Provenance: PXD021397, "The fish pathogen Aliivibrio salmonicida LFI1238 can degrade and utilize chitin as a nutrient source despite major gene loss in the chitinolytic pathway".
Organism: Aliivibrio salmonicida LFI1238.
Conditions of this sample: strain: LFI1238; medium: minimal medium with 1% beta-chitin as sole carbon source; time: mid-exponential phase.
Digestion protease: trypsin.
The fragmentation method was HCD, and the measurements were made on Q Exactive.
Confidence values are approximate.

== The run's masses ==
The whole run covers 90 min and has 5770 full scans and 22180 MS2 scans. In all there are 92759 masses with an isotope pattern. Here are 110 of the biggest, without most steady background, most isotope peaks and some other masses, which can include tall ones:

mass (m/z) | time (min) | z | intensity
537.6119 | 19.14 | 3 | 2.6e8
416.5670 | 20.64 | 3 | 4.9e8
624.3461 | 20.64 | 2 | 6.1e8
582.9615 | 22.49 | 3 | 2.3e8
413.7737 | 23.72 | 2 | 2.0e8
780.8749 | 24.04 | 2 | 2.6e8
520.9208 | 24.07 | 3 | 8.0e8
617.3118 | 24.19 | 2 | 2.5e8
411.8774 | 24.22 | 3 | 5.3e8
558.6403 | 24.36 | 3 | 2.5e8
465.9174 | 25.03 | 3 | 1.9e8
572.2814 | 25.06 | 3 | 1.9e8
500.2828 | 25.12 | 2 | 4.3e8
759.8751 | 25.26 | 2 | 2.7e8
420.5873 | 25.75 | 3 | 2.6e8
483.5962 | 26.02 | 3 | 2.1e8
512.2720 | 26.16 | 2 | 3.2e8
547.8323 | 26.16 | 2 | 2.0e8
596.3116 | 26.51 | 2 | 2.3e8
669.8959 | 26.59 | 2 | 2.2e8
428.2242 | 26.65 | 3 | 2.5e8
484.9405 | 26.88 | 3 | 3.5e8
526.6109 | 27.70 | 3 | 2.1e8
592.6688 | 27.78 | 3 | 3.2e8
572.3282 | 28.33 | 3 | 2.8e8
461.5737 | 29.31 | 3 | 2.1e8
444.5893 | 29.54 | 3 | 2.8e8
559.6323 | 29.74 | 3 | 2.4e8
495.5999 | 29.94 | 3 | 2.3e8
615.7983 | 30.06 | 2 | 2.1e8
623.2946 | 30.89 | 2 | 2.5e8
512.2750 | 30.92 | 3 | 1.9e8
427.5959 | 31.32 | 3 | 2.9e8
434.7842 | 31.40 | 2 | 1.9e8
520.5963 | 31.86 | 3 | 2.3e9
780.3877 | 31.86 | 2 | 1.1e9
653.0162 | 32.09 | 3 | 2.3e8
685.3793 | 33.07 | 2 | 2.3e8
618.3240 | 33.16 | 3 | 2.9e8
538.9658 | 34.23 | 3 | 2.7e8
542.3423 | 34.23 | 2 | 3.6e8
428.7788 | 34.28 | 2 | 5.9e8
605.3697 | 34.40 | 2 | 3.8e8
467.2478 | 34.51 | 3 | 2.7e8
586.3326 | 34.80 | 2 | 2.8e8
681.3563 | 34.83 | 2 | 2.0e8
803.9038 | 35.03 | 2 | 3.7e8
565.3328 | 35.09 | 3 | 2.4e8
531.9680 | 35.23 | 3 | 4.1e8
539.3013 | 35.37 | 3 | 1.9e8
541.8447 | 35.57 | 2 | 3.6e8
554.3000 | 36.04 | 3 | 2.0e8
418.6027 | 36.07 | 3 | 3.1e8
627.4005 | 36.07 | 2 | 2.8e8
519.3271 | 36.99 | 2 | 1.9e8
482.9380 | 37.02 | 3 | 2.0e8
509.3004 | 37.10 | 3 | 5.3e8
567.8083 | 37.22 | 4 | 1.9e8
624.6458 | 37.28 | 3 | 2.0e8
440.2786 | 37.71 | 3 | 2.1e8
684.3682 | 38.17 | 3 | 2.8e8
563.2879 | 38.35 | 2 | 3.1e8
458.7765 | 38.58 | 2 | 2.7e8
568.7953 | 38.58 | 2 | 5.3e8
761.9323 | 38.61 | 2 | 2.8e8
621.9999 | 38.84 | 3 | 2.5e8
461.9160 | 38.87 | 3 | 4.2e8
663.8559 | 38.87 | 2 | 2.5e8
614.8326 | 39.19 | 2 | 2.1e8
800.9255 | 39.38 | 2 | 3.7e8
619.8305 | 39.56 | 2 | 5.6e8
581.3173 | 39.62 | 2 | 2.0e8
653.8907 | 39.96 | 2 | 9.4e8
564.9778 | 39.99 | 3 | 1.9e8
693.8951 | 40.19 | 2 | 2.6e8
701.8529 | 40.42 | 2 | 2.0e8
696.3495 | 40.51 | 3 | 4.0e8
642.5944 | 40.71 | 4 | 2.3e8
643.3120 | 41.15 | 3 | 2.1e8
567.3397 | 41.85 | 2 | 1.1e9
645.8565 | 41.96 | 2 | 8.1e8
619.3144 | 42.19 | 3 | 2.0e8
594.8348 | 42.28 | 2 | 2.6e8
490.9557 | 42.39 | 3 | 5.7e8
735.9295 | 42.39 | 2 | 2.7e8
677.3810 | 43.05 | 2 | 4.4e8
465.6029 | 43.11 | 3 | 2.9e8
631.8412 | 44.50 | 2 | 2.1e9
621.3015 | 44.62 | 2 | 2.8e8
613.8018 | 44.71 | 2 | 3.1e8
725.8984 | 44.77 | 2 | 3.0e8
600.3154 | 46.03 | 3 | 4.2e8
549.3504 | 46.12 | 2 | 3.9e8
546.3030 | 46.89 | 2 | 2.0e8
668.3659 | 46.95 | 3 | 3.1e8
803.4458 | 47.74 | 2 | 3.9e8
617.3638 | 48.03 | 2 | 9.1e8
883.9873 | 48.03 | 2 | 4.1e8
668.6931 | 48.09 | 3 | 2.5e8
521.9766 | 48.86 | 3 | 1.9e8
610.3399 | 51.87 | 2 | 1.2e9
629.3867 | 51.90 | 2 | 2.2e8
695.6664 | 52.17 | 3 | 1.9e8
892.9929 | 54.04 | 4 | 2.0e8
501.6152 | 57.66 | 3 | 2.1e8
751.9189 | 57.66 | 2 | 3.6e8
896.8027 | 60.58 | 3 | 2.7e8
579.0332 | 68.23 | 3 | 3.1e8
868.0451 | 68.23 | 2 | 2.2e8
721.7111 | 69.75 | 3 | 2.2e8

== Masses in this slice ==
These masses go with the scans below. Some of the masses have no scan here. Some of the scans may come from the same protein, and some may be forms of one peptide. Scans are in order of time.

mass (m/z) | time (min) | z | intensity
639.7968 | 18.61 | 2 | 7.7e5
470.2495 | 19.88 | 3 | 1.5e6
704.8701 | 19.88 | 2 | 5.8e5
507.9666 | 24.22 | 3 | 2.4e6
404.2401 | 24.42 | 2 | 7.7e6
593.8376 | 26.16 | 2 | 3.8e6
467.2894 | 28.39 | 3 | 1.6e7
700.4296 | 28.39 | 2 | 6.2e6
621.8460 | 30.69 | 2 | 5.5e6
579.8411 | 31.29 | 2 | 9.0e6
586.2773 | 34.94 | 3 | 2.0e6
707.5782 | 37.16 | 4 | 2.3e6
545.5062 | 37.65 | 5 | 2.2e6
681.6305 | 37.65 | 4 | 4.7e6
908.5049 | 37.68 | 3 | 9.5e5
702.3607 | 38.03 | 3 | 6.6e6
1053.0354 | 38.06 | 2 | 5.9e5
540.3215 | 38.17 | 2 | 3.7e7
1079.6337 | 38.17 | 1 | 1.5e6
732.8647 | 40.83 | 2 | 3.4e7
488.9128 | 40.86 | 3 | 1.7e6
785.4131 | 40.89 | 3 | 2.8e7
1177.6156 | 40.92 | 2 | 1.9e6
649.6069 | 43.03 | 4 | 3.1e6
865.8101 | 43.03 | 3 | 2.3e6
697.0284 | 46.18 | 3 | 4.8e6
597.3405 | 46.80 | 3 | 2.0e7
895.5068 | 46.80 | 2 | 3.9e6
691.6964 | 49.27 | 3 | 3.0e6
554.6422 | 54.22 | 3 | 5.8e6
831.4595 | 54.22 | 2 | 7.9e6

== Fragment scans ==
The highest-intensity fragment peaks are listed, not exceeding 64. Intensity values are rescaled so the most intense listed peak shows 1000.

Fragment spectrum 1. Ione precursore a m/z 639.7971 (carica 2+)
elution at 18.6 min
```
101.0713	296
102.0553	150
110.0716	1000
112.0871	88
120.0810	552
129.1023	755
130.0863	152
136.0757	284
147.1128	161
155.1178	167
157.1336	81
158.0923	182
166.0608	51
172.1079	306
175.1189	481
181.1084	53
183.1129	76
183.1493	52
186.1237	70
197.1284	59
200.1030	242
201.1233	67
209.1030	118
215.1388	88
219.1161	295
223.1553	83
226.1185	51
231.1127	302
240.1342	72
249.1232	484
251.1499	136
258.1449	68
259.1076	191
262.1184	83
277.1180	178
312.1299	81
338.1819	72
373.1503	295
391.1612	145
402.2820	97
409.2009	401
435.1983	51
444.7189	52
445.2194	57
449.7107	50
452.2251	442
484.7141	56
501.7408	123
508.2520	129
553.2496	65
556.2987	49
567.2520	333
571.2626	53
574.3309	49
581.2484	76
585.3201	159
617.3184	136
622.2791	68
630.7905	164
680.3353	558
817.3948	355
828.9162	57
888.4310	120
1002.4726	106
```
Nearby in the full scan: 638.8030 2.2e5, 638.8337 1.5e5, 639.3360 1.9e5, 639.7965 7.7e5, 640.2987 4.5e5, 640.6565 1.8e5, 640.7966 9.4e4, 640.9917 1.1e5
Fragment ions: 175.1189 = y1, 338.1819 = y2, 452.2251 = y3, 567.2520 = y4, 680.3353 = y5, 817.3948 = y6, 409.2009 = y6^2, 888.4310 = y7, 444.7189 = y7^2, 1002.4726 = y8, 501.7408 = y8^2, 277.1180 = b2, 391.1612 = b3, 158.0923 = y1-NH3, 435.1983 = y3-NH3, 259.1076 = b2-H2O, 373.1503 = b3-H2O, 581.2484 = b5-H2O, 102.0553 = a1, 249.1232 = a2, 630.7905 = prec-H2O^2, 181.1084 = int(AH-CO), 209.1030 = int(AH), 223.1553 = int(HL-CO), 251.1499 = int(HL), 262.1184 = int(FN), 110.0716 = imm H, 112.0871 = imm R-NH3, 120.0810 = imm F, 136.0757 = imm Y, 445.2194 = y7^2 M+1
Sequence: EFNAHLDNYR, 99%
Source protein: Valine--tRNA ligase (valS, B6EMT0)

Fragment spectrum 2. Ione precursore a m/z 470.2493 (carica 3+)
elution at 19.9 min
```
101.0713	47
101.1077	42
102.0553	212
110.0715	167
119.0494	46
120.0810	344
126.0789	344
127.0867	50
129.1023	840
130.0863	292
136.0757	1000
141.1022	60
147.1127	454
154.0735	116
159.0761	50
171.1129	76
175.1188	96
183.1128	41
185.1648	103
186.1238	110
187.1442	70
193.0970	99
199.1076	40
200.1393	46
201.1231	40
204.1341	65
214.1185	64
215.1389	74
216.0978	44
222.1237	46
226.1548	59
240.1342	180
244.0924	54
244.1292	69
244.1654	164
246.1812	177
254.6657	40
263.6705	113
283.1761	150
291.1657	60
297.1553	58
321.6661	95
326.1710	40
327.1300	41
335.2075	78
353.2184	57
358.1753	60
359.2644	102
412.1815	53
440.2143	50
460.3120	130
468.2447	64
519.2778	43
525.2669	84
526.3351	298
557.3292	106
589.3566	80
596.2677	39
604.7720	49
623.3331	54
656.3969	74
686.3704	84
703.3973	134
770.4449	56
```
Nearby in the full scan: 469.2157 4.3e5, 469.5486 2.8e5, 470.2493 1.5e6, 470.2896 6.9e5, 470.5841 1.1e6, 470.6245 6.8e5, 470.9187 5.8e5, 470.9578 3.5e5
Fragment ions: 147.1127 = y1, 246.1812 = y2, 359.2644 = y3, 460.3120 = y4, 589.3566 = y5, 703.3973 = y6, 129.1023 = y1-H2O, 130.0863 = y1-NH3, 686.3704 = y6-NH3, 240.1342 = b2-H2O, 353.2184 = b3-H2O, 468.2447 = b4-H2O, 525.2669 = b5-H2O, 102.0553 = a1, 101.1077 = imm K, 136.0757 = imm Y
Sequence: EKLDGYNETLVK, 99%
Source protein: Valine--tRNA ligase (valS, B6EMT0)
Looks chimeric with: KDSLIVNLPGKPK, charge 3, m/z 470.29; its peaks: 244.1292 = b2, 244.1654 = y2, 526.3351 = y5, 557.3292 = b5, 656.3969 = b6, 770.4449 = b7

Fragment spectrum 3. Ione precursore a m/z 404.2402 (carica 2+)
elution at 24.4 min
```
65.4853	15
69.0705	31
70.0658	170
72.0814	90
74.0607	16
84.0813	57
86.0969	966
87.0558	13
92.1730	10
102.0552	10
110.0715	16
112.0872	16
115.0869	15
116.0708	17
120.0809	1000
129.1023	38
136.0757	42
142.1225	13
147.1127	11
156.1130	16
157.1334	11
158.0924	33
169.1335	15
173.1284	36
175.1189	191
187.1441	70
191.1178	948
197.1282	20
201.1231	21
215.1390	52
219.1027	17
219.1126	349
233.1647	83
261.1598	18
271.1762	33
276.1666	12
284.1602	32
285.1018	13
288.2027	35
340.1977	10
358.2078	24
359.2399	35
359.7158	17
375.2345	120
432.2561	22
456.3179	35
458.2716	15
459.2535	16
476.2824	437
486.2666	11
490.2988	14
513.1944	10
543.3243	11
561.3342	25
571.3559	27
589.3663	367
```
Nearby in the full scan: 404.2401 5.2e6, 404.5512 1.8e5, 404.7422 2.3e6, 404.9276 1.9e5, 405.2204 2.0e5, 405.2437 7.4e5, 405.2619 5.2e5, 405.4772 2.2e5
Fragment ions: 175.1189 = y1, 288.2027 = y2, 375.2345 = y3, 476.2824 = y4, 589.3663 = y5, 219.1126 = b2, 158.0924 = y1-NH3, 271.1762 = y2-NH3, 358.2078 = y3-NH3, 458.2716 = y4-H2O, 459.2535 = y4-NH3, 571.3559 = y5-H2O, 359.7158 = y6-H2O^2, 191.1178 = a2, 173.1284 = int(SI-CO), 187.1441 = int(IT-CO), 197.1282 = int(IT-H2O), 201.1231 = int(SI), 215.1390 = int(IT), 233.1647 = int(FI-CO), 261.1598 = int(FI), 74.0607 = imm T, 86.0969 = imm L/I, 112.0872 = imm R-NH3, 120.0809 = imm F
Sequence: AFITSIR, 99%
Source protein: Valine--tRNA ligase (valS, B6EMT0)

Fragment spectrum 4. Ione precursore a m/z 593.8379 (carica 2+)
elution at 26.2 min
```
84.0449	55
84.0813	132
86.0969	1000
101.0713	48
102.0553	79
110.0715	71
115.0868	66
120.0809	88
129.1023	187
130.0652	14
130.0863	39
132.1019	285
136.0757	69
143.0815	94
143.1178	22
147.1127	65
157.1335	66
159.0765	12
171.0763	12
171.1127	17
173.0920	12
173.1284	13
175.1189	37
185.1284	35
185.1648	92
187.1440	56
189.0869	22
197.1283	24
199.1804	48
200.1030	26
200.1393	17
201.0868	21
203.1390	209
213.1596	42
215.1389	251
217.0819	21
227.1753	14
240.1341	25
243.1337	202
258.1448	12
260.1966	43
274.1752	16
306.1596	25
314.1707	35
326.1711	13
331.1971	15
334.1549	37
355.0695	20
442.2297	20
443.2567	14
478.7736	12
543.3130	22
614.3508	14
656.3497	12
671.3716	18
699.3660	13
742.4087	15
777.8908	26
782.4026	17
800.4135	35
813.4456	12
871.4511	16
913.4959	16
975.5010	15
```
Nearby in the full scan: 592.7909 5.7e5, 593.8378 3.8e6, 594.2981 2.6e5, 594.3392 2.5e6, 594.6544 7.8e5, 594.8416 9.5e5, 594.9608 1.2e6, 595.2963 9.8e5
Fragment ions: 132.1019 = y1, 203.1390 = y2, 274.1752 = y3, 243.1337 = b2, 314.1707 = b3, 442.2297 = b4, 699.3660 = b6, 800.4135 = b7, 913.4959 = b8, 185.1284 = y2-H2O, 782.4026 = b7-H2O, 215.1389 = a2, 671.3716 = a6, 115.0868 = int(AA-CO), 143.0815 = int(AA), 173.0920 = int(EA-CO), 200.1030 = int(AQ), 201.0868 = int(EA), 240.1341 = int(KE-H2O), 258.1448 = int(KE), 84.0449 = imm E-H2O, 84.0813 = imm K-NH3, 86.0969 = imm L/I, 101.0713 = imm Q, 102.0553 = imm E
Sequence: LEAQKETIAAL, 99%
Source protein: Valine--tRNA ligase (valS, B6EMT0)

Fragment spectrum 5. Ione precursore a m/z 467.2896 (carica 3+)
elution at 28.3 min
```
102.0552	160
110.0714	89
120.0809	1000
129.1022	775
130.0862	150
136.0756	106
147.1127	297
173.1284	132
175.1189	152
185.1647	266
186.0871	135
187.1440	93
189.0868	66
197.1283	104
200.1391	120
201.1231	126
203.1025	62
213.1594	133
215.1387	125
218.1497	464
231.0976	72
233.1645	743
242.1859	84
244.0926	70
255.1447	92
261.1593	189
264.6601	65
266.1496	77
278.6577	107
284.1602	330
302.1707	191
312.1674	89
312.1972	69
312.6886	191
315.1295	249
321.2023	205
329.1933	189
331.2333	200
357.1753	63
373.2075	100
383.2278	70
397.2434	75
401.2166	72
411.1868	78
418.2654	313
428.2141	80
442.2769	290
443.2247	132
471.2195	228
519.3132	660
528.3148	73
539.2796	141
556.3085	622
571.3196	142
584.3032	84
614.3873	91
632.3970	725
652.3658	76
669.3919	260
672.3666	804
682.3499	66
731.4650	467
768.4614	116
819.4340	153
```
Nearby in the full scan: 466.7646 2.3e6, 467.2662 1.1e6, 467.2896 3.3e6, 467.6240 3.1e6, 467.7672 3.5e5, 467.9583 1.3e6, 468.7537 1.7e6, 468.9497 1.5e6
Fragment ions: 147.1127 = y1, 218.1497 = y2, 331.2333 = y3, 418.2654 = y4, 519.3132 = y5, 632.3970 = y6, 731.4650 = y7, 242.1859 = b2, 556.3085 = b5, 278.6577 = b5^2, 669.3919 = b6, 768.4614 = b7, 129.1022 = y1-H2O, 130.0862 = y1-NH3, 200.1391 = y2-H2O, 201.1231 = y2-NH3, 614.3873 = y6-H2O, 539.2796 = b5-NH3, 652.3658 = b6-NH3, 528.3148 = a5, 284.1602 = int(LTS-H2O), 302.1707 = int(LTS), 315.1295 = int(ANE), 357.1753 = int(NEI), 373.2075 = int(TSLA), 428.2141 = int(ANEI), 443.2247 = int(KANE), 102.0552 = imm E
Sequence: IKANEIVLTSLAK, 99%
Source protein: Valine--tRNA ligase (valS, B6EMT0)
Looks chimeric with: LFTELGPR, charge 2, m/z 466.76; its peaks: 175.1189 = y1, 261.1593 = b2, 329.1933 = y3, 442.2769 = y4, 571.3196 = y5, 672.3666 = y6, 819.4340 = y7

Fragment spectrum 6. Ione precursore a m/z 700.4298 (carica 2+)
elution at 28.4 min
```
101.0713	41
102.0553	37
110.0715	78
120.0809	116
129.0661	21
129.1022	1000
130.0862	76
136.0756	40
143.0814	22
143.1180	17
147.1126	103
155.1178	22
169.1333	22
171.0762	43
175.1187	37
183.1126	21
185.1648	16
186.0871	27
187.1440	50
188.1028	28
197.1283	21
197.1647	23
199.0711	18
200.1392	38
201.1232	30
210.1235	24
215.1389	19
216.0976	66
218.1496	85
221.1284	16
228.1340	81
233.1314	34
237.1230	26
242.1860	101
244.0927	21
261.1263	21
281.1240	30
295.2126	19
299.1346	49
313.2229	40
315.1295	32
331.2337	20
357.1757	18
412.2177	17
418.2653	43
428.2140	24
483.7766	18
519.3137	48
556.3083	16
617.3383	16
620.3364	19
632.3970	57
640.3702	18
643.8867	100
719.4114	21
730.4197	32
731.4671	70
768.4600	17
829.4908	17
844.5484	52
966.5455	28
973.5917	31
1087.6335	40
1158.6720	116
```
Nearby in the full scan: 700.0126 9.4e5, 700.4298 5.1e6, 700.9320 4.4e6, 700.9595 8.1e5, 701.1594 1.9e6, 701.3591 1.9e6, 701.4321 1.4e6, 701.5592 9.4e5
The same neutral mass as scan 5, at another charge and at about the same time. Recurring here: scan 5's b7, y1, y2, y3, y4, y5, y6 and y7.
Fragment ions: 147.1126 = y1, 218.1496 = y2, 331.2337 = y3, 418.2653 = y4, 519.3137 = y5, 632.3970 = y6, 731.4671 = y7, 844.5484 = y8, 973.5917 = y9, 1087.6335 = y10, 1158.6720 = y11, 643.8867 = y12^2, 242.1860 = b2, 313.2229 = b3, 556.3083 = b5, 768.4600 = b7, 129.1022 = y1-H2O, 130.0862 = y1-NH3, 200.1392 = y2-H2O, 201.1232 = y2-NH3, 295.2126 = b3-H2O, 315.1295 = int(ANE), 357.1757 = int(NEI), 428.2140 = int(ANEI), 102.0553 = imm E
Sequence: IKANEIVLTSLAK, 99%
Source protein: Valine--tRNA ligase (valS, B6EMT0)
Looks chimeric with: NTTIPTKADQTFSTAEDNQSAVTIHVLQGERK, charge 5, m/z 700.96; its peaks: 216.0976 = b2, 617.3383 = y5, 730.4197 = y6, 829.4908 = y7, 966.5455 = y8

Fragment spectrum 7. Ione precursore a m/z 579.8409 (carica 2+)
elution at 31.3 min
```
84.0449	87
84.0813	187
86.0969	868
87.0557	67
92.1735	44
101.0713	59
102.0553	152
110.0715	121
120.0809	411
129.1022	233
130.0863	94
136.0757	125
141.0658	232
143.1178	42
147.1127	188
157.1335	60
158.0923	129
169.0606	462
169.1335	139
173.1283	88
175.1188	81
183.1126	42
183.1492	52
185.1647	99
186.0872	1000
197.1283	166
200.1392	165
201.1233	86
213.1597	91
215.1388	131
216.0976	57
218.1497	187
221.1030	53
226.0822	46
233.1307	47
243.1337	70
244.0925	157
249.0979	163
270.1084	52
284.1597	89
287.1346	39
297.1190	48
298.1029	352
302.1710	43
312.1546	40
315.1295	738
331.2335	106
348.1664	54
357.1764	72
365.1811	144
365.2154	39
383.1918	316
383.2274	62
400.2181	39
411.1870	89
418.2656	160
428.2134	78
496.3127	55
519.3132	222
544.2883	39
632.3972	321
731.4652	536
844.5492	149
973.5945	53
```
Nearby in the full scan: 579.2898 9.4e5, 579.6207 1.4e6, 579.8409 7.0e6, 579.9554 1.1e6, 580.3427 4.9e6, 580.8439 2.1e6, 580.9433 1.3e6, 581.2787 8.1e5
Compared with scan 6, the neutral mass is about 241.18 Da lighter. The peaks in common include scan 6's y2, y3, y4, y5, y6, y7, y8 and y9. Moved by the same mass: that scan's b5 to 315.1295 (b3 here).
Fragment ions: 147.1127 = y1, 218.1497 = y2, 331.2335 = y3, 418.2656 = y4, 519.3132 = y5, 632.3972 = y6, 731.4652 = y7, 844.5492 = y8, 973.5945 = y9, 186.0872 = b2, 315.1295 = b3, 428.2134 = b4, 129.1022 = y1-H2O, 130.0863 = y1-NH3, 200.1392 = y2-H2O, 201.1233 = y2-NH3, 169.0606 = b2-NH3, 297.1190 = b3-H2O, 298.1029 = b3-NH3, 411.1870 = b4-NH3, 158.0923 = a2, 287.1346 = a3, 400.2181 = a4, 185.1647 = int(IV-CO), 197.1283 = int(LT-H2O), 213.1597 = int(IV), 215.1388 = int(LT), 216.0976 = int(NE-CO), 226.0822 = int(NE-H2O), 243.1337 = int(EI), 244.0925 = int(NE), 284.1597 = int(LTS-H2O), 302.1710 = int(LTS), 357.1764 = int(NEI), 84.0449 = imm E-H2O, 84.0813 = imm K-NH3, 86.0969 = imm L/I, 87.0557 = imm N, 102.0553 = imm E
Sequence: ANEIVLTSLAK, 99%
Source protein: Valine--tRNA ligase (valS, B6EMT0)

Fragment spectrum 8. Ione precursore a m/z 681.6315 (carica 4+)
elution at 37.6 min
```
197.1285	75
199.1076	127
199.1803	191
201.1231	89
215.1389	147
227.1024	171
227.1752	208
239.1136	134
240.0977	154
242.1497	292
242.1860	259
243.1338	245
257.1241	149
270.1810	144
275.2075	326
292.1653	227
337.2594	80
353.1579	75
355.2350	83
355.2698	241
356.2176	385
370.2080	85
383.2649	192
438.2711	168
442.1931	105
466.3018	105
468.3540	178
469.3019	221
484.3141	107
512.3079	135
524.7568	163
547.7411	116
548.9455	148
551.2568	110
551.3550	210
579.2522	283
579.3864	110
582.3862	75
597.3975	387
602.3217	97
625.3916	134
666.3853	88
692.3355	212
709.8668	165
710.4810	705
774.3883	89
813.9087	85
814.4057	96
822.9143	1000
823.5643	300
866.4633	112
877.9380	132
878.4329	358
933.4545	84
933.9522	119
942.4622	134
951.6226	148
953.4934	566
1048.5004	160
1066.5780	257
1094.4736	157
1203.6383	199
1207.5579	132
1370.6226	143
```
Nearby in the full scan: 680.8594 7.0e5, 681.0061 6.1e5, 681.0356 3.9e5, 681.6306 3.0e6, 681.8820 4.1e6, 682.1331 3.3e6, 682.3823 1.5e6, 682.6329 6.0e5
Fragment ions: 275.2075 = y2, 438.2711 = y3, 551.3550 = y4, 666.3853 = y5, 866.4633 = y7, 953.4934 = y8, 1066.5780 = y9, 1203.6383 = y10, 602.3217 = y10^2, 709.8668 = y12^2, 774.3883 = y13^2, 822.9143 = y14^2, 548.9455 = y14^3, 242.1860 = b2, 355.2698 = b3, 468.3540 = b4, 597.3975 = b5, 710.4810 = b6, 823.5643 = b7, 951.6226 = b8, 813.9087 = y14-H2O^2, 814.4057 = y14-NH3^2, 877.9380 = y15-H2O^2, 878.4329 = y15-NH3^2, 942.4622 = y16-NH3^2, 337.2594 = b3-H2O, 579.3864 = b5-H2O, 199.1076 = int(PE-CO), 199.1803 = int(IL-CO), 201.1231 = int(IS), 215.1389 = int(LE-CO), 227.1024 = int(PE), 227.1752 = int(IL), 242.1497 = int(LQ), 243.1338 = int(LE), 257.1241 = int(QQ), 292.1653 = int(YK), 353.1579 = int(SQH), 355.2350 = int(ILQ), 356.2176 = int(ILE), 370.2080 = int(LQQ), 442.1931 = int(QPES), 469.3019 = int(ILEI), 484.3141 = int(KILE), 579.2522 = int(PESQH), 692.3355 = int(PESQHI)
Sequence: LKILEILQQPESQHISAEDLYKK, 99%
Source protein: Ferric uptake regulation protein (fur, B6EHL8)

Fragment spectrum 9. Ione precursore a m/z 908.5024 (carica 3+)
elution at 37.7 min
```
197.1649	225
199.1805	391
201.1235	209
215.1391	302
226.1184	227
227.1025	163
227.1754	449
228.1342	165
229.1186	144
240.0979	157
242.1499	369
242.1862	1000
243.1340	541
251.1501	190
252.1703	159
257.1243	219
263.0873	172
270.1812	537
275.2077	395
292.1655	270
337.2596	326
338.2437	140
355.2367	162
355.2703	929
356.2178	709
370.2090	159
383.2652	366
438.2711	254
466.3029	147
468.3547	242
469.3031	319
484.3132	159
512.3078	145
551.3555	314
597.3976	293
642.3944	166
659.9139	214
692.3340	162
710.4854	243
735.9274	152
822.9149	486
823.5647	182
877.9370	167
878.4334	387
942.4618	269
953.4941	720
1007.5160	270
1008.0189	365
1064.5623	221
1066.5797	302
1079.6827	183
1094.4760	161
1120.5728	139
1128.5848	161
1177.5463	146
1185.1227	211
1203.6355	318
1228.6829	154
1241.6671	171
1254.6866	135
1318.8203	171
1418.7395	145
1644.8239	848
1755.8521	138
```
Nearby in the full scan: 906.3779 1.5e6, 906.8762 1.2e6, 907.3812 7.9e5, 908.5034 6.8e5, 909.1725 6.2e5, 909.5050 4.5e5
Same neutral mass as scan 8, at another charge and at about the same time. Shared peaks include that scan's b7, y2, y3, y4, y8, y9, y10 and y14^2.
Fragment ions: 275.2077 = y2, 438.2711 = y3, 551.3555 = y4, 953.4941 = y8, 1066.5797 = y9, 1203.6355 = y10, 1418.7395 = y12, 1644.8239 = y14, 822.9149 = y14^2, 1007.5160 = y17^2, 1128.5848 = y19^2, 1185.1227 = y20^2, 1241.6671 = y21^2, 242.1862 = b2, 355.2703 = b3, 468.3547 = b4, 597.3976 = b5, 710.4854 = b6, 823.5647 = b7, 1079.6827 = b9, 1755.8521 = y15-NH3, 877.9370 = y15-H2O^2, 878.4334 = y15-NH3^2, 942.4618 = y16-NH3^2, 337.2596 = b3-H2O, 338.2437 = b3-NH3, 199.1805 = int(IL-CO), 201.1235 = int(IS), 215.1391 = int(LE-CO), 226.1184 = int(QP), 227.1025 = int(PE), 227.1754 = int(IL), 229.1186 = int(DL), 242.1499 = int(LQ), 243.1340 = int(LE), 251.1501 = int(HI), 257.1243 = int(QQ), 292.1655 = int(YK), 355.2367 = int(ILQ), 356.2178 = int(ILE), 370.2090 = int(LQQ), 469.3031 = int(ILEI), 484.3132 = int(KILE), 692.3340 = int(PESQHI), 1008.0189 = y17^2 M+1
Sequence: LKILEILQQPESQHISAEDLYKK, 99%
Source protein: Ferric uptake regulation protein (fur, B6EHL8)

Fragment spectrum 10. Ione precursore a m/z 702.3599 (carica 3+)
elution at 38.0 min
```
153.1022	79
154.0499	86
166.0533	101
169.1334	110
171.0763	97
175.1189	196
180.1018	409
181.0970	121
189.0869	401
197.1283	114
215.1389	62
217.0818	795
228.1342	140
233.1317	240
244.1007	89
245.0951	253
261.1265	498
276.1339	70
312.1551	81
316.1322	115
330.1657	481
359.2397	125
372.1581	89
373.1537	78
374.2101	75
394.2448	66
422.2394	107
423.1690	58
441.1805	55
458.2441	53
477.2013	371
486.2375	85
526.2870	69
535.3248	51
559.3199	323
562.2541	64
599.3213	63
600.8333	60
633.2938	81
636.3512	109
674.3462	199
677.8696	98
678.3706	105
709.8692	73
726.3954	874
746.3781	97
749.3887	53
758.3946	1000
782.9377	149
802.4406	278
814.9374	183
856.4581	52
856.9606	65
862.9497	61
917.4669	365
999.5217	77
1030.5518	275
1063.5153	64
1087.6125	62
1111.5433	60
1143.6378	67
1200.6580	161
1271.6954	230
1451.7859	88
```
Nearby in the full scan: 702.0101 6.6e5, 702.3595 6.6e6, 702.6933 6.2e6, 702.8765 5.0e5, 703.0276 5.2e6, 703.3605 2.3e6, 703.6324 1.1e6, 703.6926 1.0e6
Fragment ions: 175.1189 = y1, 359.2397 = y3, 559.3199 = y5, 674.3462 = y6, 802.4406 = y7, 917.4669 = y8, 1030.5518 = y9, 1143.6378 = y10, 1200.6580 = y11, 600.8333 = y11^2, 1271.6954 = y12, 636.3512 = y12^2, 709.8692 = y13^2, 758.3946 = y14^2, 814.9374 = y15^2, 217.0818 = b2, 330.1657 = b3, 477.2013 = b4, 677.8696 = y13-CH4SO^2, 1451.7859 = y14-CH4SO, 726.3954 = y14-CH4SO^2, 749.3887 = y14-H2O^2, 782.9377 = y15-CH4SO^2, 312.1551 = b3-H2O, 526.2870 = b5-CH4SO, 189.0869 = a2, 233.1317 = int(LM[Oxidation]-CO), 245.0951 = int(PM[Oxidation]), 261.1265 = int(LM[Oxidation]), 316.1322 = int(PM[Oxidation]A), 373.1537 = int(PM[Oxidation]AG), 374.2101 = int(LM[Oxidation]I), 486.2375 = int(PM[Oxidation]AGL), 599.3213 = int(PM[Oxidation]AGLI), 678.3706 = y13-CH4SO^2 M+1
Sequence: SELM[Oxidation]IPM[Oxidation]AGLIDKDAELAR, 99%
Source protein: Valine--tRNA ligase (valS, B6EMT0)

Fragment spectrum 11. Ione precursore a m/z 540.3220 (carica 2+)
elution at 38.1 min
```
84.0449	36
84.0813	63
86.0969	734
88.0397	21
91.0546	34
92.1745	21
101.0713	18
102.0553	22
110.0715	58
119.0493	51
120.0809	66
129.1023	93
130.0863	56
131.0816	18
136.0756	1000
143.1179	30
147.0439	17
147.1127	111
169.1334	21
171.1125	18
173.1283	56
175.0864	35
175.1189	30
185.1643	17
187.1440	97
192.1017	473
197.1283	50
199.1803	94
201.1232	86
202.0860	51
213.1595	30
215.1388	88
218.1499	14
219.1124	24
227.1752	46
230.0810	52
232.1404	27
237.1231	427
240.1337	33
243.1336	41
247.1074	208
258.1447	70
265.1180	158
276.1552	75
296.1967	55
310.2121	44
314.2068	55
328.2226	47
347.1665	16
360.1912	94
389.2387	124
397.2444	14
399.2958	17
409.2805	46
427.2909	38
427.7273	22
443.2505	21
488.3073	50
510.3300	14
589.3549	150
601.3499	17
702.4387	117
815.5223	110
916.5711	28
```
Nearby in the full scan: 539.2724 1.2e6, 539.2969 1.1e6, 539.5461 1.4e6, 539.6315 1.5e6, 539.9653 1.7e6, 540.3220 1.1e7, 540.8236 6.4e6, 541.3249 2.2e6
Fragment ions: 147.1127 = y1, 276.1552 = y2, 389.2387 = y3, 488.3073 = y4, 589.3549 = y5, 702.4387 = y6, 815.5223 = y7, 916.5711 = y8, 265.1180 = b2, 129.1023 = y1-H2O, 130.0863 = y1-NH3, 258.1447 = y2-H2O, 247.1074 = b2-H2O, 360.1912 = b3-H2O, 237.1231 = a2, 173.1283 = int(TV-CO), 185.1643 = int(VL-CO), 187.1440 = int(TL-CO), 197.1283 = int(TL-H2O), 199.1803 = int(LI-CO), 201.1232 = int(TV), 213.1595 = int(VL), 215.1388 = int(TL), 227.1752 = int(LI), 243.1336 = int(LE), 296.1967 = int(ITV-H2O), 310.2121 = int(TLI-H2O), 314.2068 = int(ITV), 328.2226 = int(TLI), 427.2909 = int(LITV), 443.2505 = int(TVLE), 84.0449 = imm E-H2O, 84.0813 = imm K-NH3, 86.0969 = imm L/I, 102.0553 = imm E, 136.0756 = imm Y
Sequence: YTLITVLEK, 99%
Source protein: Valine--tRNA ligase (valS, B6EMT0)

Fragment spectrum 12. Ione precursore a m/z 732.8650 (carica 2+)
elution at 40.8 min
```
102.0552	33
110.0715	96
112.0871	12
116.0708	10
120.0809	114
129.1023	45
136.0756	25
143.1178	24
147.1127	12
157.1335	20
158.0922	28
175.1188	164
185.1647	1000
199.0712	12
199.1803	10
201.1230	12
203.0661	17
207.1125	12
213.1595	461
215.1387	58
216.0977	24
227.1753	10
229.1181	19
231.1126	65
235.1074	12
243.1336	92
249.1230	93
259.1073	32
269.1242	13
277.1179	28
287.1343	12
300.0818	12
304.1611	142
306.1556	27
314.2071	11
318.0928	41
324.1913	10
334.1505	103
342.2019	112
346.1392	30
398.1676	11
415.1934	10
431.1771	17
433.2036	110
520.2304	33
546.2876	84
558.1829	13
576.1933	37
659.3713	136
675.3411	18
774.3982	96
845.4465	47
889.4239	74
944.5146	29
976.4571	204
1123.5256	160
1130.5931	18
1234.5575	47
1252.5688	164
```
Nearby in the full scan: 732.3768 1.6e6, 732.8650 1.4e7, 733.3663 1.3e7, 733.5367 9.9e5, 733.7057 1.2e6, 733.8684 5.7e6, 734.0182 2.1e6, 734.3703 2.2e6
Fragment ions: 175.1188 = y1, 304.1611 = y2, 433.2036 = y3, 546.2876 = y4, 659.3713 = y5, 774.3982 = y6, 889.4239 = y7, 976.4571 = y8, 1123.5256 = y9, 1252.5688 = y10, 213.1595 = b2, 342.2019 = b3, 158.0922 = y1-NH3, 287.1343 = y2-NH3, 415.1934 = y3-H2O, 1234.5575 = y10-H2O, 324.1913 = b3-H2O, 185.1647 = a2, 314.2071 = a3, 199.1803 = int(LI-CO), 201.1230 = int(DL-CO), 203.0661 = int(SD), 207.1125 = int(FS-CO), 215.1387 = int(IE-CO), 227.1753 = int(LI), 229.1181 = int(DL), 235.1074 = int(FS), 243.1336 = int(IE), 249.1230 = int(EF-CO), 259.1073 = int(EF-H2O), 277.1179 = int(EF), 300.0818 = int(SDD-H2O), 318.0928 = int(SDD), 431.1771 = int(SDDL), 102.0552 = imm E, 112.0871 = imm R-NH3, 120.0809 = imm F
Sequence: VIEFSDDLIEER, 99%
Source protein: Ferric uptake regulation protein (fur, B6EHL8)

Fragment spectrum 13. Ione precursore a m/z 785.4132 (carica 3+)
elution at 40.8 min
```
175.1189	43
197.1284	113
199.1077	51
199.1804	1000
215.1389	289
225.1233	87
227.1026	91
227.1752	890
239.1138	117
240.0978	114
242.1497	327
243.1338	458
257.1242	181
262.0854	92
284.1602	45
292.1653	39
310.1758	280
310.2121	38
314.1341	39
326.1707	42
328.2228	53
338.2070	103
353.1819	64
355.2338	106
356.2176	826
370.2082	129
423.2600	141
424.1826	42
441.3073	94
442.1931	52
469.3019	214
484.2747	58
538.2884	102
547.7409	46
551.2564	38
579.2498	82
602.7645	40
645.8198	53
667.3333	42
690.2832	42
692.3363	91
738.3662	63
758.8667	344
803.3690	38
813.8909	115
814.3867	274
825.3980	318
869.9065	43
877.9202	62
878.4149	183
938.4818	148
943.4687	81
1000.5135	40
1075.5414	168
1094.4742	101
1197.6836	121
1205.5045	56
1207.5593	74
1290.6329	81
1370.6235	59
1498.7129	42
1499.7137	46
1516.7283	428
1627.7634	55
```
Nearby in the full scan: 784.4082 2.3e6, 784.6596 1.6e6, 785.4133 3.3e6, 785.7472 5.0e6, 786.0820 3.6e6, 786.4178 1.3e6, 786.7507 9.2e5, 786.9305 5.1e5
Fragment ions: 310.1758 = y2, 423.2600 = y3, 538.2884 = y4, 667.3333 = y5, 738.3662 = y6, 825.3980 = y7, 938.4818 = y8, 1075.5414 = y9, 1290.6329 = y11, 645.8198 = y11^2, 1516.7283 = y13, 758.8667 = y13^2, 943.4687 = y16^2, 227.1752 = b2, 356.2176 = b3, 469.3019 = b4, 292.1653 = y2-H2O, 1498.7129 = y13-H2O, 1499.7137 = y13-NH3, 1627.7634 = y14-NH3, 813.8909 = y14-H2O^2, 814.3867 = y14-NH3^2, 877.9202 = y15-H2O^2, 878.4149 = y15-NH3^2, 338.2070 = b3-H2O, 199.1804 = a2, 328.2228 = a3, 441.3073 = a4, 199.1077 = int(PE-CO), 215.1389 = int(LE-CO), 225.1233 = int(LE-H2O), 227.1026 = int(PE), 242.1497 = int(LQ), 243.1338 = int(LE), 257.1242 = int(QQ), 314.1341 = int(PES), 355.2338 = int(ILQ), 370.2082 = int(LQQ), 442.1931 = int(QPES), 484.2747 = int(EILQ), 579.2498 = int(PESQH), 692.3363 = int(PESQHI)
Sequence: ILEILQQPESQHISAEDLYK, 99%
Source protein: Ferric uptake regulation protein (fur, B6EHL8)

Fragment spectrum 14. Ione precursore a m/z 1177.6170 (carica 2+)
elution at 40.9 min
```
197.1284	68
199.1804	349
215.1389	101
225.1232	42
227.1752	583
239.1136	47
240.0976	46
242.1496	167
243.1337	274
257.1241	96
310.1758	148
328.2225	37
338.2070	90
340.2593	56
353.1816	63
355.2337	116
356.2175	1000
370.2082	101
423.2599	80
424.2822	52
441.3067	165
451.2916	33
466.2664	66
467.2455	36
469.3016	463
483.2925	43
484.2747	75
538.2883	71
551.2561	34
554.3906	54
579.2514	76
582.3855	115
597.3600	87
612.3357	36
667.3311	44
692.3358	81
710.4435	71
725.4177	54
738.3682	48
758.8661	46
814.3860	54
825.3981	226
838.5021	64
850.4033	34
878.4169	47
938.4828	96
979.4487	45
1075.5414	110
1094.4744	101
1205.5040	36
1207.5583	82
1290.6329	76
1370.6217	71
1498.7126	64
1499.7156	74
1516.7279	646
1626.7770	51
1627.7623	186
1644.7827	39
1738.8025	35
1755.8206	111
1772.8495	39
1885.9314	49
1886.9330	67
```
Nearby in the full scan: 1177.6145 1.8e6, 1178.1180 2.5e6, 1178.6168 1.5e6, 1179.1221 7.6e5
The same neutral mass as scan 13, at another charge and at about the same time. Shared peaks include that scan's y5, y6, y7, y8, y9, y11, y13 and y13^2.
Fragment ions: 310.1758 = y2, 423.2599 = y3, 538.2883 = y4, 667.3311 = y5, 738.3682 = y6, 825.3981 = y7, 938.4828 = y8, 1075.5414 = y9, 1290.6329 = y11, 1516.7279 = y13, 758.8661 = y13^2, 1644.7827 = y14, 1772.8495 = y15, 1885.9314 = y16, 227.1752 = b2, 356.2175 = b3, 469.3016 = b4, 582.3855 = b5, 710.4435 = b6, 838.5021 = b7, 1498.7126 = y13-H2O, 1626.7770 = y14-H2O, 1627.7623 = y14-NH3, 814.3860 = y14-NH3^2, 1755.8206 = y15-NH3, 878.4169 = y15-NH3^2, 338.2070 = b3-H2O, 451.2916 = b4-H2O, 199.1804 = a2, 328.2225 = a3, 441.3067 = a4, 554.3906 = a5, 215.1389 = int(LE-CO), 225.1232 = int(LE-H2O), 242.1496 = int(LQ), 243.1337 = int(LE), 257.1241 = int(QQ), 355.2337 = int(ILQ), 370.2082 = int(LQQ), 483.2925 = int(ILQQ), 484.2747 = int(EILQ), 579.2514 = int(PESQH), 692.3358 = int(PESQHI), 1499.7156 = y13-H2O M+1, 1886.9330 = y16 M+1
Sequence: ILEILQQPESQHISAEDLYK, 99%
Source protein: Ferric uptake regulation protein (fur, B6EHL8)

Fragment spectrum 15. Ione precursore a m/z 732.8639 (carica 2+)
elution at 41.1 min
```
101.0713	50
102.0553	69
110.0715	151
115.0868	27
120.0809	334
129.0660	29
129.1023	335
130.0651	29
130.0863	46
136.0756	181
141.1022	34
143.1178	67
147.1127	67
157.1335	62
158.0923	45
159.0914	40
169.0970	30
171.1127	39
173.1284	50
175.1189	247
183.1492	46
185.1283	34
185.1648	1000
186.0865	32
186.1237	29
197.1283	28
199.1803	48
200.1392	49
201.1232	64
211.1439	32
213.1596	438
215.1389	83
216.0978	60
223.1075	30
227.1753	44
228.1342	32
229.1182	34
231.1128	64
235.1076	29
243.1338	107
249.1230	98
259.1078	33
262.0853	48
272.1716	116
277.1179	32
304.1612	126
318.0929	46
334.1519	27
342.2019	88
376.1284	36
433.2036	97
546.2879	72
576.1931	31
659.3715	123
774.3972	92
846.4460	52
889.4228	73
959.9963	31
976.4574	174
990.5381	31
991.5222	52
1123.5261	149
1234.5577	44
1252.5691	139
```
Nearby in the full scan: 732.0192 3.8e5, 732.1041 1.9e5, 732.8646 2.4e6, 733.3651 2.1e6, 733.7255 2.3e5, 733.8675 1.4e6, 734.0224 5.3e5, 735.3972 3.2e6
Same precursor as scan 12 and at about the same time. Recurring here: that scan's y3, y4, y5, y6, y7, y8, y9 and y10.
Fragment ions: 175.1189 = y1, 304.1612 = y2, 433.2036 = y3, 546.2879 = y4, 659.3715 = y5, 774.3972 = y6, 889.4228 = y7, 976.4574 = y8, 1123.5261 = y9, 1252.5691 = y10, 213.1596 = b2, 342.2019 = b3, 158.0923 = y1-NH3, 1234.5577 = y10-H2O, 185.1648 = a2, 199.1803 = int(LI-CO), 201.1232 = int(DL-CO), 215.1389 = int(IE-CO), 227.1753 = int(LI), 229.1182 = int(DL), 235.1076 = int(FS), 243.1338 = int(IE), 249.1230 = int(EF-CO), 259.1078 = int(EF-H2O), 277.1179 = int(EF), 318.0929 = int(SDD), 102.0553 = imm E, 120.0809 = imm F
Sequence: VIEFSDDLIEER, 99%
Source protein: Ferric uptake regulation protein (fur, B6EHL8)

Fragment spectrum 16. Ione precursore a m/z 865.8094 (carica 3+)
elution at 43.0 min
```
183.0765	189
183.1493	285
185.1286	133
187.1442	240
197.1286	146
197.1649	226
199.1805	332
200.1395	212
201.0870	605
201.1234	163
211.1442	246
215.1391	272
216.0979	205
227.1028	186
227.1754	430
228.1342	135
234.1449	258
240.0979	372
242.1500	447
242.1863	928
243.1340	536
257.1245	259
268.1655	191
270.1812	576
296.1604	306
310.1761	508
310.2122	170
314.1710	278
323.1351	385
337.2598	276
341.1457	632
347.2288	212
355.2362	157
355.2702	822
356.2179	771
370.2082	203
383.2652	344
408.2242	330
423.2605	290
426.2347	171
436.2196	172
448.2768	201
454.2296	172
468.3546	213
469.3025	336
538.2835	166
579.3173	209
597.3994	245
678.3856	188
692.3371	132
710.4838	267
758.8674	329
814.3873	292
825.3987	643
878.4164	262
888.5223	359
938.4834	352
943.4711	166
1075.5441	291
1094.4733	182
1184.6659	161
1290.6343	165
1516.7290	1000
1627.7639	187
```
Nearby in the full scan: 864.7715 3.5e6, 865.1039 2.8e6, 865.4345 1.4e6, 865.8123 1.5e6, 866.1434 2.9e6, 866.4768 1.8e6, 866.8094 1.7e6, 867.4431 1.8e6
Compared with scan 9, this peptide measures about 128.08 Da lighter. The peaks in common include that scan's b2, b3, b4, b5 and b6. Moved by the same mass: scan 9's y8 to 825.3987 (y7 here), y9 to 938.4834 (y8 here), y10 to 1075.5441 (y9 here), y12 to 1290.6343 (y11 here), y14 to 1516.7290 (y13 here).
Fragment ions: 310.1761 = y2, 423.2605 = y3, 538.2835 = y4, 825.3987 = y7, 938.4834 = y8, 1075.5441 = y9, 1290.6343 = y11, 1516.7290 = y13, 758.8674 = y13^2, 943.4711 = y16^2, 242.1863 = b2, 355.2702 = b3, 468.3546 = b4, 597.3994 = b5, 710.4838 = b6, 1627.7639 = y14-NH3, 814.3873 = y14-NH3^2, 878.4164 = y15-NH3^2, 337.2598 = b3-H2O, 347.2288 = b6-NH3^2, 355.2362 = int(ILQ), 356.2179 = int(ILE), 370.2082 = int(LQQ), 469.3025 = int(ILEI), 692.3371 = int(PESQHI)
Sequence: LKILEILQQPESQHISAEDLYK, 99%
Source protein: Ferric uptake regulation protein (fur, B6EHL8)
Looks chimeric with: EALANTVVDM[Oxidation]KDGDVEPIVMTLSK, charge 3, m/z 864.44; its peaks: 201.0870 = b2, 234.1449 = y2, 314.1710 = b3, 448.2768 = y4, 579.3173 = y5, 678.3856 = y6, 888.5223 = y8

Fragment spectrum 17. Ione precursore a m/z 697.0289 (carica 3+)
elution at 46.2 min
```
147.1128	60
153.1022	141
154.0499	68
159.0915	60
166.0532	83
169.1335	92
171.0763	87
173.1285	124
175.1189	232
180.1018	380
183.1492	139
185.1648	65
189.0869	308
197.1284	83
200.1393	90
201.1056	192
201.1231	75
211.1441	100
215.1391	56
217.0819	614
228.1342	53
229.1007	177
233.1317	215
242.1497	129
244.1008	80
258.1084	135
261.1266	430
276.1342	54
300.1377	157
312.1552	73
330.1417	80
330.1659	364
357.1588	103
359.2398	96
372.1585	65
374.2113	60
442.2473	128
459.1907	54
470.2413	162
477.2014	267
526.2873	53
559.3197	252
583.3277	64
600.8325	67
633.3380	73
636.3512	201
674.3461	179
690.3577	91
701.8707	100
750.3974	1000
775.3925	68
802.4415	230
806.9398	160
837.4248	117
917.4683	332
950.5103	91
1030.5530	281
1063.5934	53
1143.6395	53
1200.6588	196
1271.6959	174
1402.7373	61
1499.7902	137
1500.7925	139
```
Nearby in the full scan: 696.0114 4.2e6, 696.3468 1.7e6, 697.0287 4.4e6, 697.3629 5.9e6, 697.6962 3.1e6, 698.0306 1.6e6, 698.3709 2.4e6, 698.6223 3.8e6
Compared with scan 10, the neutral mass is about 15.99 Da lighter. Shared peaks include that scan's y7, y8, y9, y10, y11, y11^2, y12 and y12^2. Shifted by that mass, divided by the ion's charge: scan 10's y13^2 to 701.8707, y14^2 to 750.3974, y15^2 to 806.9398.
Fragment ions: 175.1189 = y1, 359.2398 = y3, 559.3197 = y5, 674.3461 = y6, 802.4415 = y7, 917.4683 = y8, 1030.5530 = y9, 1143.6395 = y10, 1200.6588 = y11, 600.8325 = y11^2, 1271.6959 = y12, 636.3512 = y12^2, 1402.7373 = y13, 701.8707 = y13^2, 1499.7902 = y14, 750.3974 = y14^2, 806.9398 = y15^2, 217.0819 = b2, 330.1659 = b3, 477.2014 = b4, 312.1552 = b3-H2O, 459.1907 = b4-H2O, 526.2873 = b5-CH4SO, 189.0869 = a2, 183.1492 = int(IP-CO), 201.1056 = int(PM-CO), 211.1441 = int(IP), 229.1007 = int(PM), 233.1317 = int(LM[Oxidation]-CO), 242.1497 = int(AGL), 261.1266 = int(LM[Oxidation]), 300.1377 = int(PMA), 357.1588 = int(PMAG), 374.2113 = int(LM[Oxidation]I), 470.2413 = int(PMAGL), 583.3277 = int(PMAGLI), 1500.7925 = y14 M+1
Sequence: SELM[Oxidation]IPMAGLIDKDAELAR, 99%
Source protein: Valine--tRNA ligase (valS, B6EMT0)

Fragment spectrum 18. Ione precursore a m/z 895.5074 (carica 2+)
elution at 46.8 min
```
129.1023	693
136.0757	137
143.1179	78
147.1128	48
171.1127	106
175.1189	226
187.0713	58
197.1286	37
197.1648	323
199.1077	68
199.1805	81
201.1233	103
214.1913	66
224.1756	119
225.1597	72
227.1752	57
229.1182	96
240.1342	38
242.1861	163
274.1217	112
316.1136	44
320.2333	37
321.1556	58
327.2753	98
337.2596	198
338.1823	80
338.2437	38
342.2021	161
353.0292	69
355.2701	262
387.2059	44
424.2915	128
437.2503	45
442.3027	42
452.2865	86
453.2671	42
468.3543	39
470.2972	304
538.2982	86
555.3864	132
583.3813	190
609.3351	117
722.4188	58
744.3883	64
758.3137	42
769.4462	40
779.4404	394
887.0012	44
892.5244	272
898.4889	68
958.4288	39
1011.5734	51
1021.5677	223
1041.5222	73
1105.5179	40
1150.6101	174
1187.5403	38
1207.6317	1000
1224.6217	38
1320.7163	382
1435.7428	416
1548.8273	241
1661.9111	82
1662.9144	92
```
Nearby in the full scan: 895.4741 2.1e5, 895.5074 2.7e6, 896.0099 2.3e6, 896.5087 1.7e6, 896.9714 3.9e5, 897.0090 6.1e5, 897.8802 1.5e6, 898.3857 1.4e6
Fragment ions: 175.1189 = y1, 338.1823 = y2, 437.2503 = y3, 538.2982 = y4, 609.3351 = y5, 722.4188 = y6, 779.4404 = y7, 892.5244 = y8, 1021.5677 = y9, 1150.6101 = y10, 1207.6317 = y11, 1320.7163 = y12, 1435.7428 = y13, 1548.8273 = y14, 1661.9111 = y15, 242.1861 = b2, 355.2701 = b3, 470.2972 = b4, 583.3813 = b5, 769.4462 = b7, 898.4889 = b8, 1011.5734 = b9, 321.1556 = y2-NH3, 224.1756 = b2-H2O, 225.1597 = b2-NH3, 337.2596 = b3-H2O, 338.2437 = b3-NH3, 452.2865 = b4-H2O, 453.2671 = b4-NH3, 214.1913 = a2, 327.2753 = a3, 442.3027 = a4, 555.3864 = a5, 887.0012 = prec-NH3^2, 143.1179 = int(IG-CO), 171.1127 = int(IG), 187.0713 = int(GE), 199.1805 = int(LI-CO), 201.1233 = int(TV), 227.1752 = int(LI), 229.1182 = int(ID), 316.1136 = int(GEE), 342.2021 = int(LID), 136.0757 = imm Y, 1662.9144 = y15 M+1
Sequence: KLIDIGEEIGLATVYR, 99%
Source protein: Ferric uptake regulation protein (fur, B6EHL8)

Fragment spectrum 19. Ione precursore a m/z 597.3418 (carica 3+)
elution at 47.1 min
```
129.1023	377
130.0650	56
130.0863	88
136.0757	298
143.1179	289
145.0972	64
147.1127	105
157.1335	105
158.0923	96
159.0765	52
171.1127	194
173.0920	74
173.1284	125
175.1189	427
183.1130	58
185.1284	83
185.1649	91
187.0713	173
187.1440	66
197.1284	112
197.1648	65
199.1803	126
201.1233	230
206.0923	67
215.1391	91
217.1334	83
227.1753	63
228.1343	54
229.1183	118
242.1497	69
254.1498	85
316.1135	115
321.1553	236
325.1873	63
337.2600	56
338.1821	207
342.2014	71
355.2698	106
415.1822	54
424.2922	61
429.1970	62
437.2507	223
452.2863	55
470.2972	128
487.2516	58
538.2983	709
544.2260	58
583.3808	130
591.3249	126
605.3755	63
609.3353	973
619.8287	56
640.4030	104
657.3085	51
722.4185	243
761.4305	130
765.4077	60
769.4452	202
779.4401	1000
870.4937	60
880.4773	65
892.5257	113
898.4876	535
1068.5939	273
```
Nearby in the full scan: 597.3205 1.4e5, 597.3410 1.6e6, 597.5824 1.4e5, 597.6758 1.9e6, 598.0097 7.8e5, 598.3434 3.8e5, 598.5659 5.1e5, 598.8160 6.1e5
The same neutral mass as scan 18, at another charge and at about the same time. Recurring here: scan 18's y1, y2, y3, y4, y5, y6, y7 and y8.
Fragment ions: 175.1189 = y1, 338.1821 = y2, 437.2507 = y3, 538.2983 = y4, 609.3353 = y5, 722.4185 = y6, 779.4401 = y7, 892.5257 = y8, 355.2698 = b3, 470.2972 = b4, 583.3808 = b5, 640.4030 = b6, 769.4452 = b7, 898.4876 = b8, 1068.5939 = b10, 158.0923 = y1-NH3, 321.1553 = y2-NH3, 761.4305 = y7-H2O, 337.2600 = b3-H2O, 452.2863 = b4-H2O, 880.4773 = b8-H2O, 870.4937 = a8, 143.1179 = int(IG-CO), 145.0972 = int(AT-CO), 157.1335 = int(LA-CO), 159.0765 = int(GE-CO), 171.1127 = int(IG), 173.0920 = int(AT), 173.1284 = int(TV-CO), 183.1130 = int(TV-H2O), 185.1284 = int(LA), 187.0713 = int(GE), 199.1803 = int(LI-CO), 201.1233 = int(TV), 227.1753 = int(LI), 229.1183 = int(ID), 242.1497 = int(GLA), 316.1135 = int(GEE), 342.2014 = int(LID), 415.1822 = int(DIGE), 429.1970 = int(IGEE), 136.0757 = imm Y
Sequence: KLIDIGEEIGLATVYR, 99%
Source protein: Ferric uptake regulation protein (fur, B6EHL8)

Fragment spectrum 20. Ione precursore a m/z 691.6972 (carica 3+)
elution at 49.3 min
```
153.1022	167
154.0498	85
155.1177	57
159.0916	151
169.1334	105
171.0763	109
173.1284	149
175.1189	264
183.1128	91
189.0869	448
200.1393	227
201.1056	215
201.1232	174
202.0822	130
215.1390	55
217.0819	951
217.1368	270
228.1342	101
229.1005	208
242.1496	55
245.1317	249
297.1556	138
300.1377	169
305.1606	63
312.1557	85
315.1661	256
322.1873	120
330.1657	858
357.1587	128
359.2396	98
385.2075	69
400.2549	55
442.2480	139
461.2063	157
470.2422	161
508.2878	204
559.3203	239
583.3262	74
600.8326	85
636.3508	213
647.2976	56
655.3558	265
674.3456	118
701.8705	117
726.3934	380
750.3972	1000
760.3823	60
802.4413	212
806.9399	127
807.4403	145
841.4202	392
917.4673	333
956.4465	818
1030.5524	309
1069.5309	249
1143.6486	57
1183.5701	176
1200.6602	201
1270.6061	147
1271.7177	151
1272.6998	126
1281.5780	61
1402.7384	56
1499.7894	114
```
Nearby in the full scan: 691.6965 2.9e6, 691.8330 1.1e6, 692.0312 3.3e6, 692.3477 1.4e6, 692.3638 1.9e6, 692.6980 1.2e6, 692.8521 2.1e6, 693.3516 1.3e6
Against scan 17, the neutral mass is about 16.00 Da lighter. The peaks in common include scan 17's y11, y11^2, y12^2, y13, y13^2, y14, y14^2 and y15^2. Moved by the same mass: that scan's b4 to 461.2063.
Fragment ions: 175.1189 = y1, 359.2396 = y3, 559.3203 = y5, 674.3456 = y6, 802.4413 = y7, 917.4673 = y8, 1030.5524 = y9, 1200.6602 = y11, 600.8326 = y11^2, 636.3508 = y12^2, 1402.7384 = y13, 701.8705 = y13^2, 1499.7894 = y14, 750.3972 = y14^2, 806.9399 = y15^2, 217.0819 = b2, 330.1657 = b3, 461.2063 = b4, 312.1557 = b3-H2O, 189.0869 = a2, 201.1056 = int(PM-CO), 217.1368 = int(LM-CO), 229.1005 = int(PM), 242.1496 = int(AGL), 245.1317 = int(LM), 300.1377 = int(PMA), 357.1587 = int(PMAG), 385.2075 = int(AELA), 470.2422 = int(PMAGL), 583.3262 = int(PMAGLI), 807.4403 = y15^2 M+1
Sequence: SELMIPMAGLIDKDAELAR, 99%
Source protein: Valine--tRNA ligase (valS, B6EMT0)
Looks chimeric with: LSNLDDAFSVFR, charge 2, m/z 692.35; its peaks: 201.1232 = b2, 315.1661 = b3, 322.1873 = y2, 508.2878 = y4, 655.3558 = y5, 726.3934 = y6, 841.4202 = y7, 956.4465 = y8, 1069.5309 = y9, 1183.5701 = y10, 1270.6061 = y11

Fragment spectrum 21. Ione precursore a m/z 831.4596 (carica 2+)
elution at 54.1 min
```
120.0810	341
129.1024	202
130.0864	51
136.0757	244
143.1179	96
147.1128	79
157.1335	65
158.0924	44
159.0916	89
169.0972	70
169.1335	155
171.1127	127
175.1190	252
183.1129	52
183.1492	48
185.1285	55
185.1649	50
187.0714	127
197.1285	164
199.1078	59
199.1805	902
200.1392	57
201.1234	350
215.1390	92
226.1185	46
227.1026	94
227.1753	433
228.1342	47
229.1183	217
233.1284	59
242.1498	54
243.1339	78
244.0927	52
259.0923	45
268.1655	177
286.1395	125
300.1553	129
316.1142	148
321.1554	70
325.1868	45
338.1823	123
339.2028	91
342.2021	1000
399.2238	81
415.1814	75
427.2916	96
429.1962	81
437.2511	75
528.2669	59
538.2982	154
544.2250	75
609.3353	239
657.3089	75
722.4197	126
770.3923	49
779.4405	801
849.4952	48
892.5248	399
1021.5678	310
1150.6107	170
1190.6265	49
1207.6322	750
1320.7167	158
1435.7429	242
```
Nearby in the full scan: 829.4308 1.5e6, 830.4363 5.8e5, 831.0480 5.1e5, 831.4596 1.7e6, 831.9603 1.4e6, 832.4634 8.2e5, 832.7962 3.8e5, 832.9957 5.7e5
Against scan 18, the neutral mass is about 128.10 Da lighter. The peaks in common include scan 18's y6, y7, y8, y9, y10, y11, y12 and y13. Moved by the same mass: scan 18's b3 to 227.1753 (b2 here), b4 to 342.2021 (b3 here), b8 to 770.3923 (b7 here).
Fragment ions: 175.1190 = y1, 338.1823 = y2, 437.2511 = y3, 538.2982 = y4, 609.3353 = y5, 722.4197 = y6, 779.4405 = y7, 892.5248 = y8, 1021.5678 = y9, 1150.6107 = y10, 1207.6322 = y11, 1320.7167 = y12, 1435.7429 = y13, 227.1753 = b2, 342.2021 = b3, 770.3923 = b7, 158.0924 = y1-NH3, 321.1554 = y2-NH3, 199.1805 = a2, 143.1179 = int(IG-CO), 157.1335 = int(LA-CO), 171.1127 = int(IG), 183.1129 = int(TV-H2O), 185.1285 = int(LA), 187.0714 = int(GE), 201.1234 = int(TV), 215.1390 = int(EI-CO), 229.1183 = int(ID), 242.1498 = int(GLA), 243.1339 = int(EI), 259.0923 = int(EE), 286.1395 = int(DIG), 300.1553 = int(IGE), 316.1142 = int(GEE), 399.2238 = int(IDIG), 415.1814 = int(DIGE), 429.1962 = int(IGEE), 136.0757 = imm Y
Sequence: LIDIGEEIGLATVYR, 99%
Source protein: Ferric uptake regulation protein (fur, B6EHL8)

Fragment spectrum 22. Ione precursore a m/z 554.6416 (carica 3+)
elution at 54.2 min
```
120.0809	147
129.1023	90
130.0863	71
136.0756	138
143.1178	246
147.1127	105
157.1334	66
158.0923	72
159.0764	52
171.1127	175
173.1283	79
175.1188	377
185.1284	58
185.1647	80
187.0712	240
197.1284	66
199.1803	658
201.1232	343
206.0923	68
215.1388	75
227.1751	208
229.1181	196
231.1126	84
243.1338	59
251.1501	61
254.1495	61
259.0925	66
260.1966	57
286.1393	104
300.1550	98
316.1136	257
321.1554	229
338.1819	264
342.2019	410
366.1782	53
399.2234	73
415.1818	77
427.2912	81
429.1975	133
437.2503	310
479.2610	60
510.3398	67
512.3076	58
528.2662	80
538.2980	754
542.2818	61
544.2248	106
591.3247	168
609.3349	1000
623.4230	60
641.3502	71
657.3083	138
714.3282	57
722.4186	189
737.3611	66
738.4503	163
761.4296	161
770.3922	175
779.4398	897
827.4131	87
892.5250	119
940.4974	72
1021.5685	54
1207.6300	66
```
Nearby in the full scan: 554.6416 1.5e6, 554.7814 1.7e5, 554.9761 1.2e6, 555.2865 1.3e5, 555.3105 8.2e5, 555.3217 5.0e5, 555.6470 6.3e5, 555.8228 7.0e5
The same neutral mass as scan 21, in a different charge state and at about the same time. The peaks in common include that scan's y3, y4, y5, y6, y7, y8, y9 and y11.
Fragment ions: 175.1188 = y1, 338.1819 = y2, 437.2503 = y3, 538.2980 = y4, 609.3349 = y5, 722.4186 = y6, 779.4398 = y7, 892.5250 = y8, 1021.5685 = y9, 1207.6300 = y11, 227.1751 = b2, 342.2019 = b3, 512.3076 = b5, 641.3502 = b6, 770.3922 = b7, 940.4974 = b9, 158.0923 = y1-NH3, 321.1554 = y2-NH3, 591.3247 = y5-H2O, 761.4296 = y7-H2O, 199.1803 = a2, 143.1178 = int(IG-CO), 157.1334 = int(LA-CO), 159.0764 = int(GE-CO), 171.1127 = int(IG), 173.1283 = int(TV-CO), 185.1284 = int(LA), 187.0712 = int(GE), 201.1232 = int(TV), 215.1388 = int(EI-CO), 229.1181 = int(ID), 243.1338 = int(EI), 259.0925 = int(EE), 286.1393 = int(DIG), 300.1550 = int(IGE), 316.1136 = int(GEE), 399.2234 = int(IDIG), 415.1818 = int(DIGE), 429.1975 = int(IGEE), 136.0756 = imm Y
Sequence: LIDIGEEIGLATVYR, 99%
Source protein: Ferric uptake regulation protein (fur, B6EHL8)

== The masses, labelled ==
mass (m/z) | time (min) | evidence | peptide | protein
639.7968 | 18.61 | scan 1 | EFNAHLDNYR | valS
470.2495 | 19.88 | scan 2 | EKLDGYNETLVK | valS
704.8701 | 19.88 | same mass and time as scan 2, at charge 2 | EKLDGYNETLVK | valS
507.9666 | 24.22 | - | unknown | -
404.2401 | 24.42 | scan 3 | AFITSIR | valS
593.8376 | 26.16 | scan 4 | LEAQKETIAAL | valS
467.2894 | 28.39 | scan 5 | IKANEIVLTSLAK | valS
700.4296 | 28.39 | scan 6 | IKANEIVLTSLAK | valS
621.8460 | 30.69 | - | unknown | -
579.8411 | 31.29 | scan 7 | ANEIVLTSLAK | valS
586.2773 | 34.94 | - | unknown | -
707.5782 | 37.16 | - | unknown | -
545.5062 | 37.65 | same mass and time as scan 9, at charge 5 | LKILEILQQPESQHISAEDLYKK | fur
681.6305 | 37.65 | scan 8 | LKILEILQQPESQHISAEDLYKK | fur
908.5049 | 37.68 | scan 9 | LKILEILQQPESQHISAEDLYKK | fur
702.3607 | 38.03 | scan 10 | SELM[Oxidation]IPM[Oxidation]AGLIDKDAELAR | valS
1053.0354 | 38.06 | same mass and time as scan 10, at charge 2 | SELM[Oxidation]IPM[Oxidation]AGLIDKDAELAR | valS
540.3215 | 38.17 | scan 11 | YTLITVLEK | valS
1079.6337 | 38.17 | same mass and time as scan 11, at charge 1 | YTLITVLEK | valS
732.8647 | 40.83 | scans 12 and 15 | VIEFSDDLIEER | fur
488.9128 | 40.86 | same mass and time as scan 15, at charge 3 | VIEFSDDLIEER | fur
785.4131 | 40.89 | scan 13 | ILEILQQPESQHISAEDLYK | fur
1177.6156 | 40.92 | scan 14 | ILEILQQPESQHISAEDLYK | fur
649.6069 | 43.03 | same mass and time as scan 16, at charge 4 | LKILEILQQPESQHISAEDLYK | fur
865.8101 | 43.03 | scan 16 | LKILEILQQPESQHISAEDLYK | fur
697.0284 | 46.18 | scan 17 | SELM[Oxidation]IPMAGLIDKDAELAR | valS
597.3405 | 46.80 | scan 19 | KLIDIGEEIGLATVYR | fur
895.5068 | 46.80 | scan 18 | KLIDIGEEIGLATVYR | fur
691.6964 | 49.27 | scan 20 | SELMIPMAGLIDKDAELAR | valS
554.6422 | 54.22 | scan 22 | LIDIGEEIGLATVYR | fur
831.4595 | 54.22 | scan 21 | LIDIGEEIGLATVYR | fur

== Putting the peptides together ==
- Scans 1, 2, 3, 4, 5, 6, 7, 10, 11, 17 and 20: 8 peptides of Valine--tRNA ligase (valS, B6EMT0). These scans cover residues 688-697, 738-746, 804-810, 839-851, 875-893 and 931-953 of its 953 residues.
- Scans 8, 9, 12, 13, 14, 15, 16, 18, 19, 21 and 22: 6 peptides of Ferric uptake regulation protein (fur, B6EHL8). These scans cover residues 20-57 and 99-110 of its 147 residues.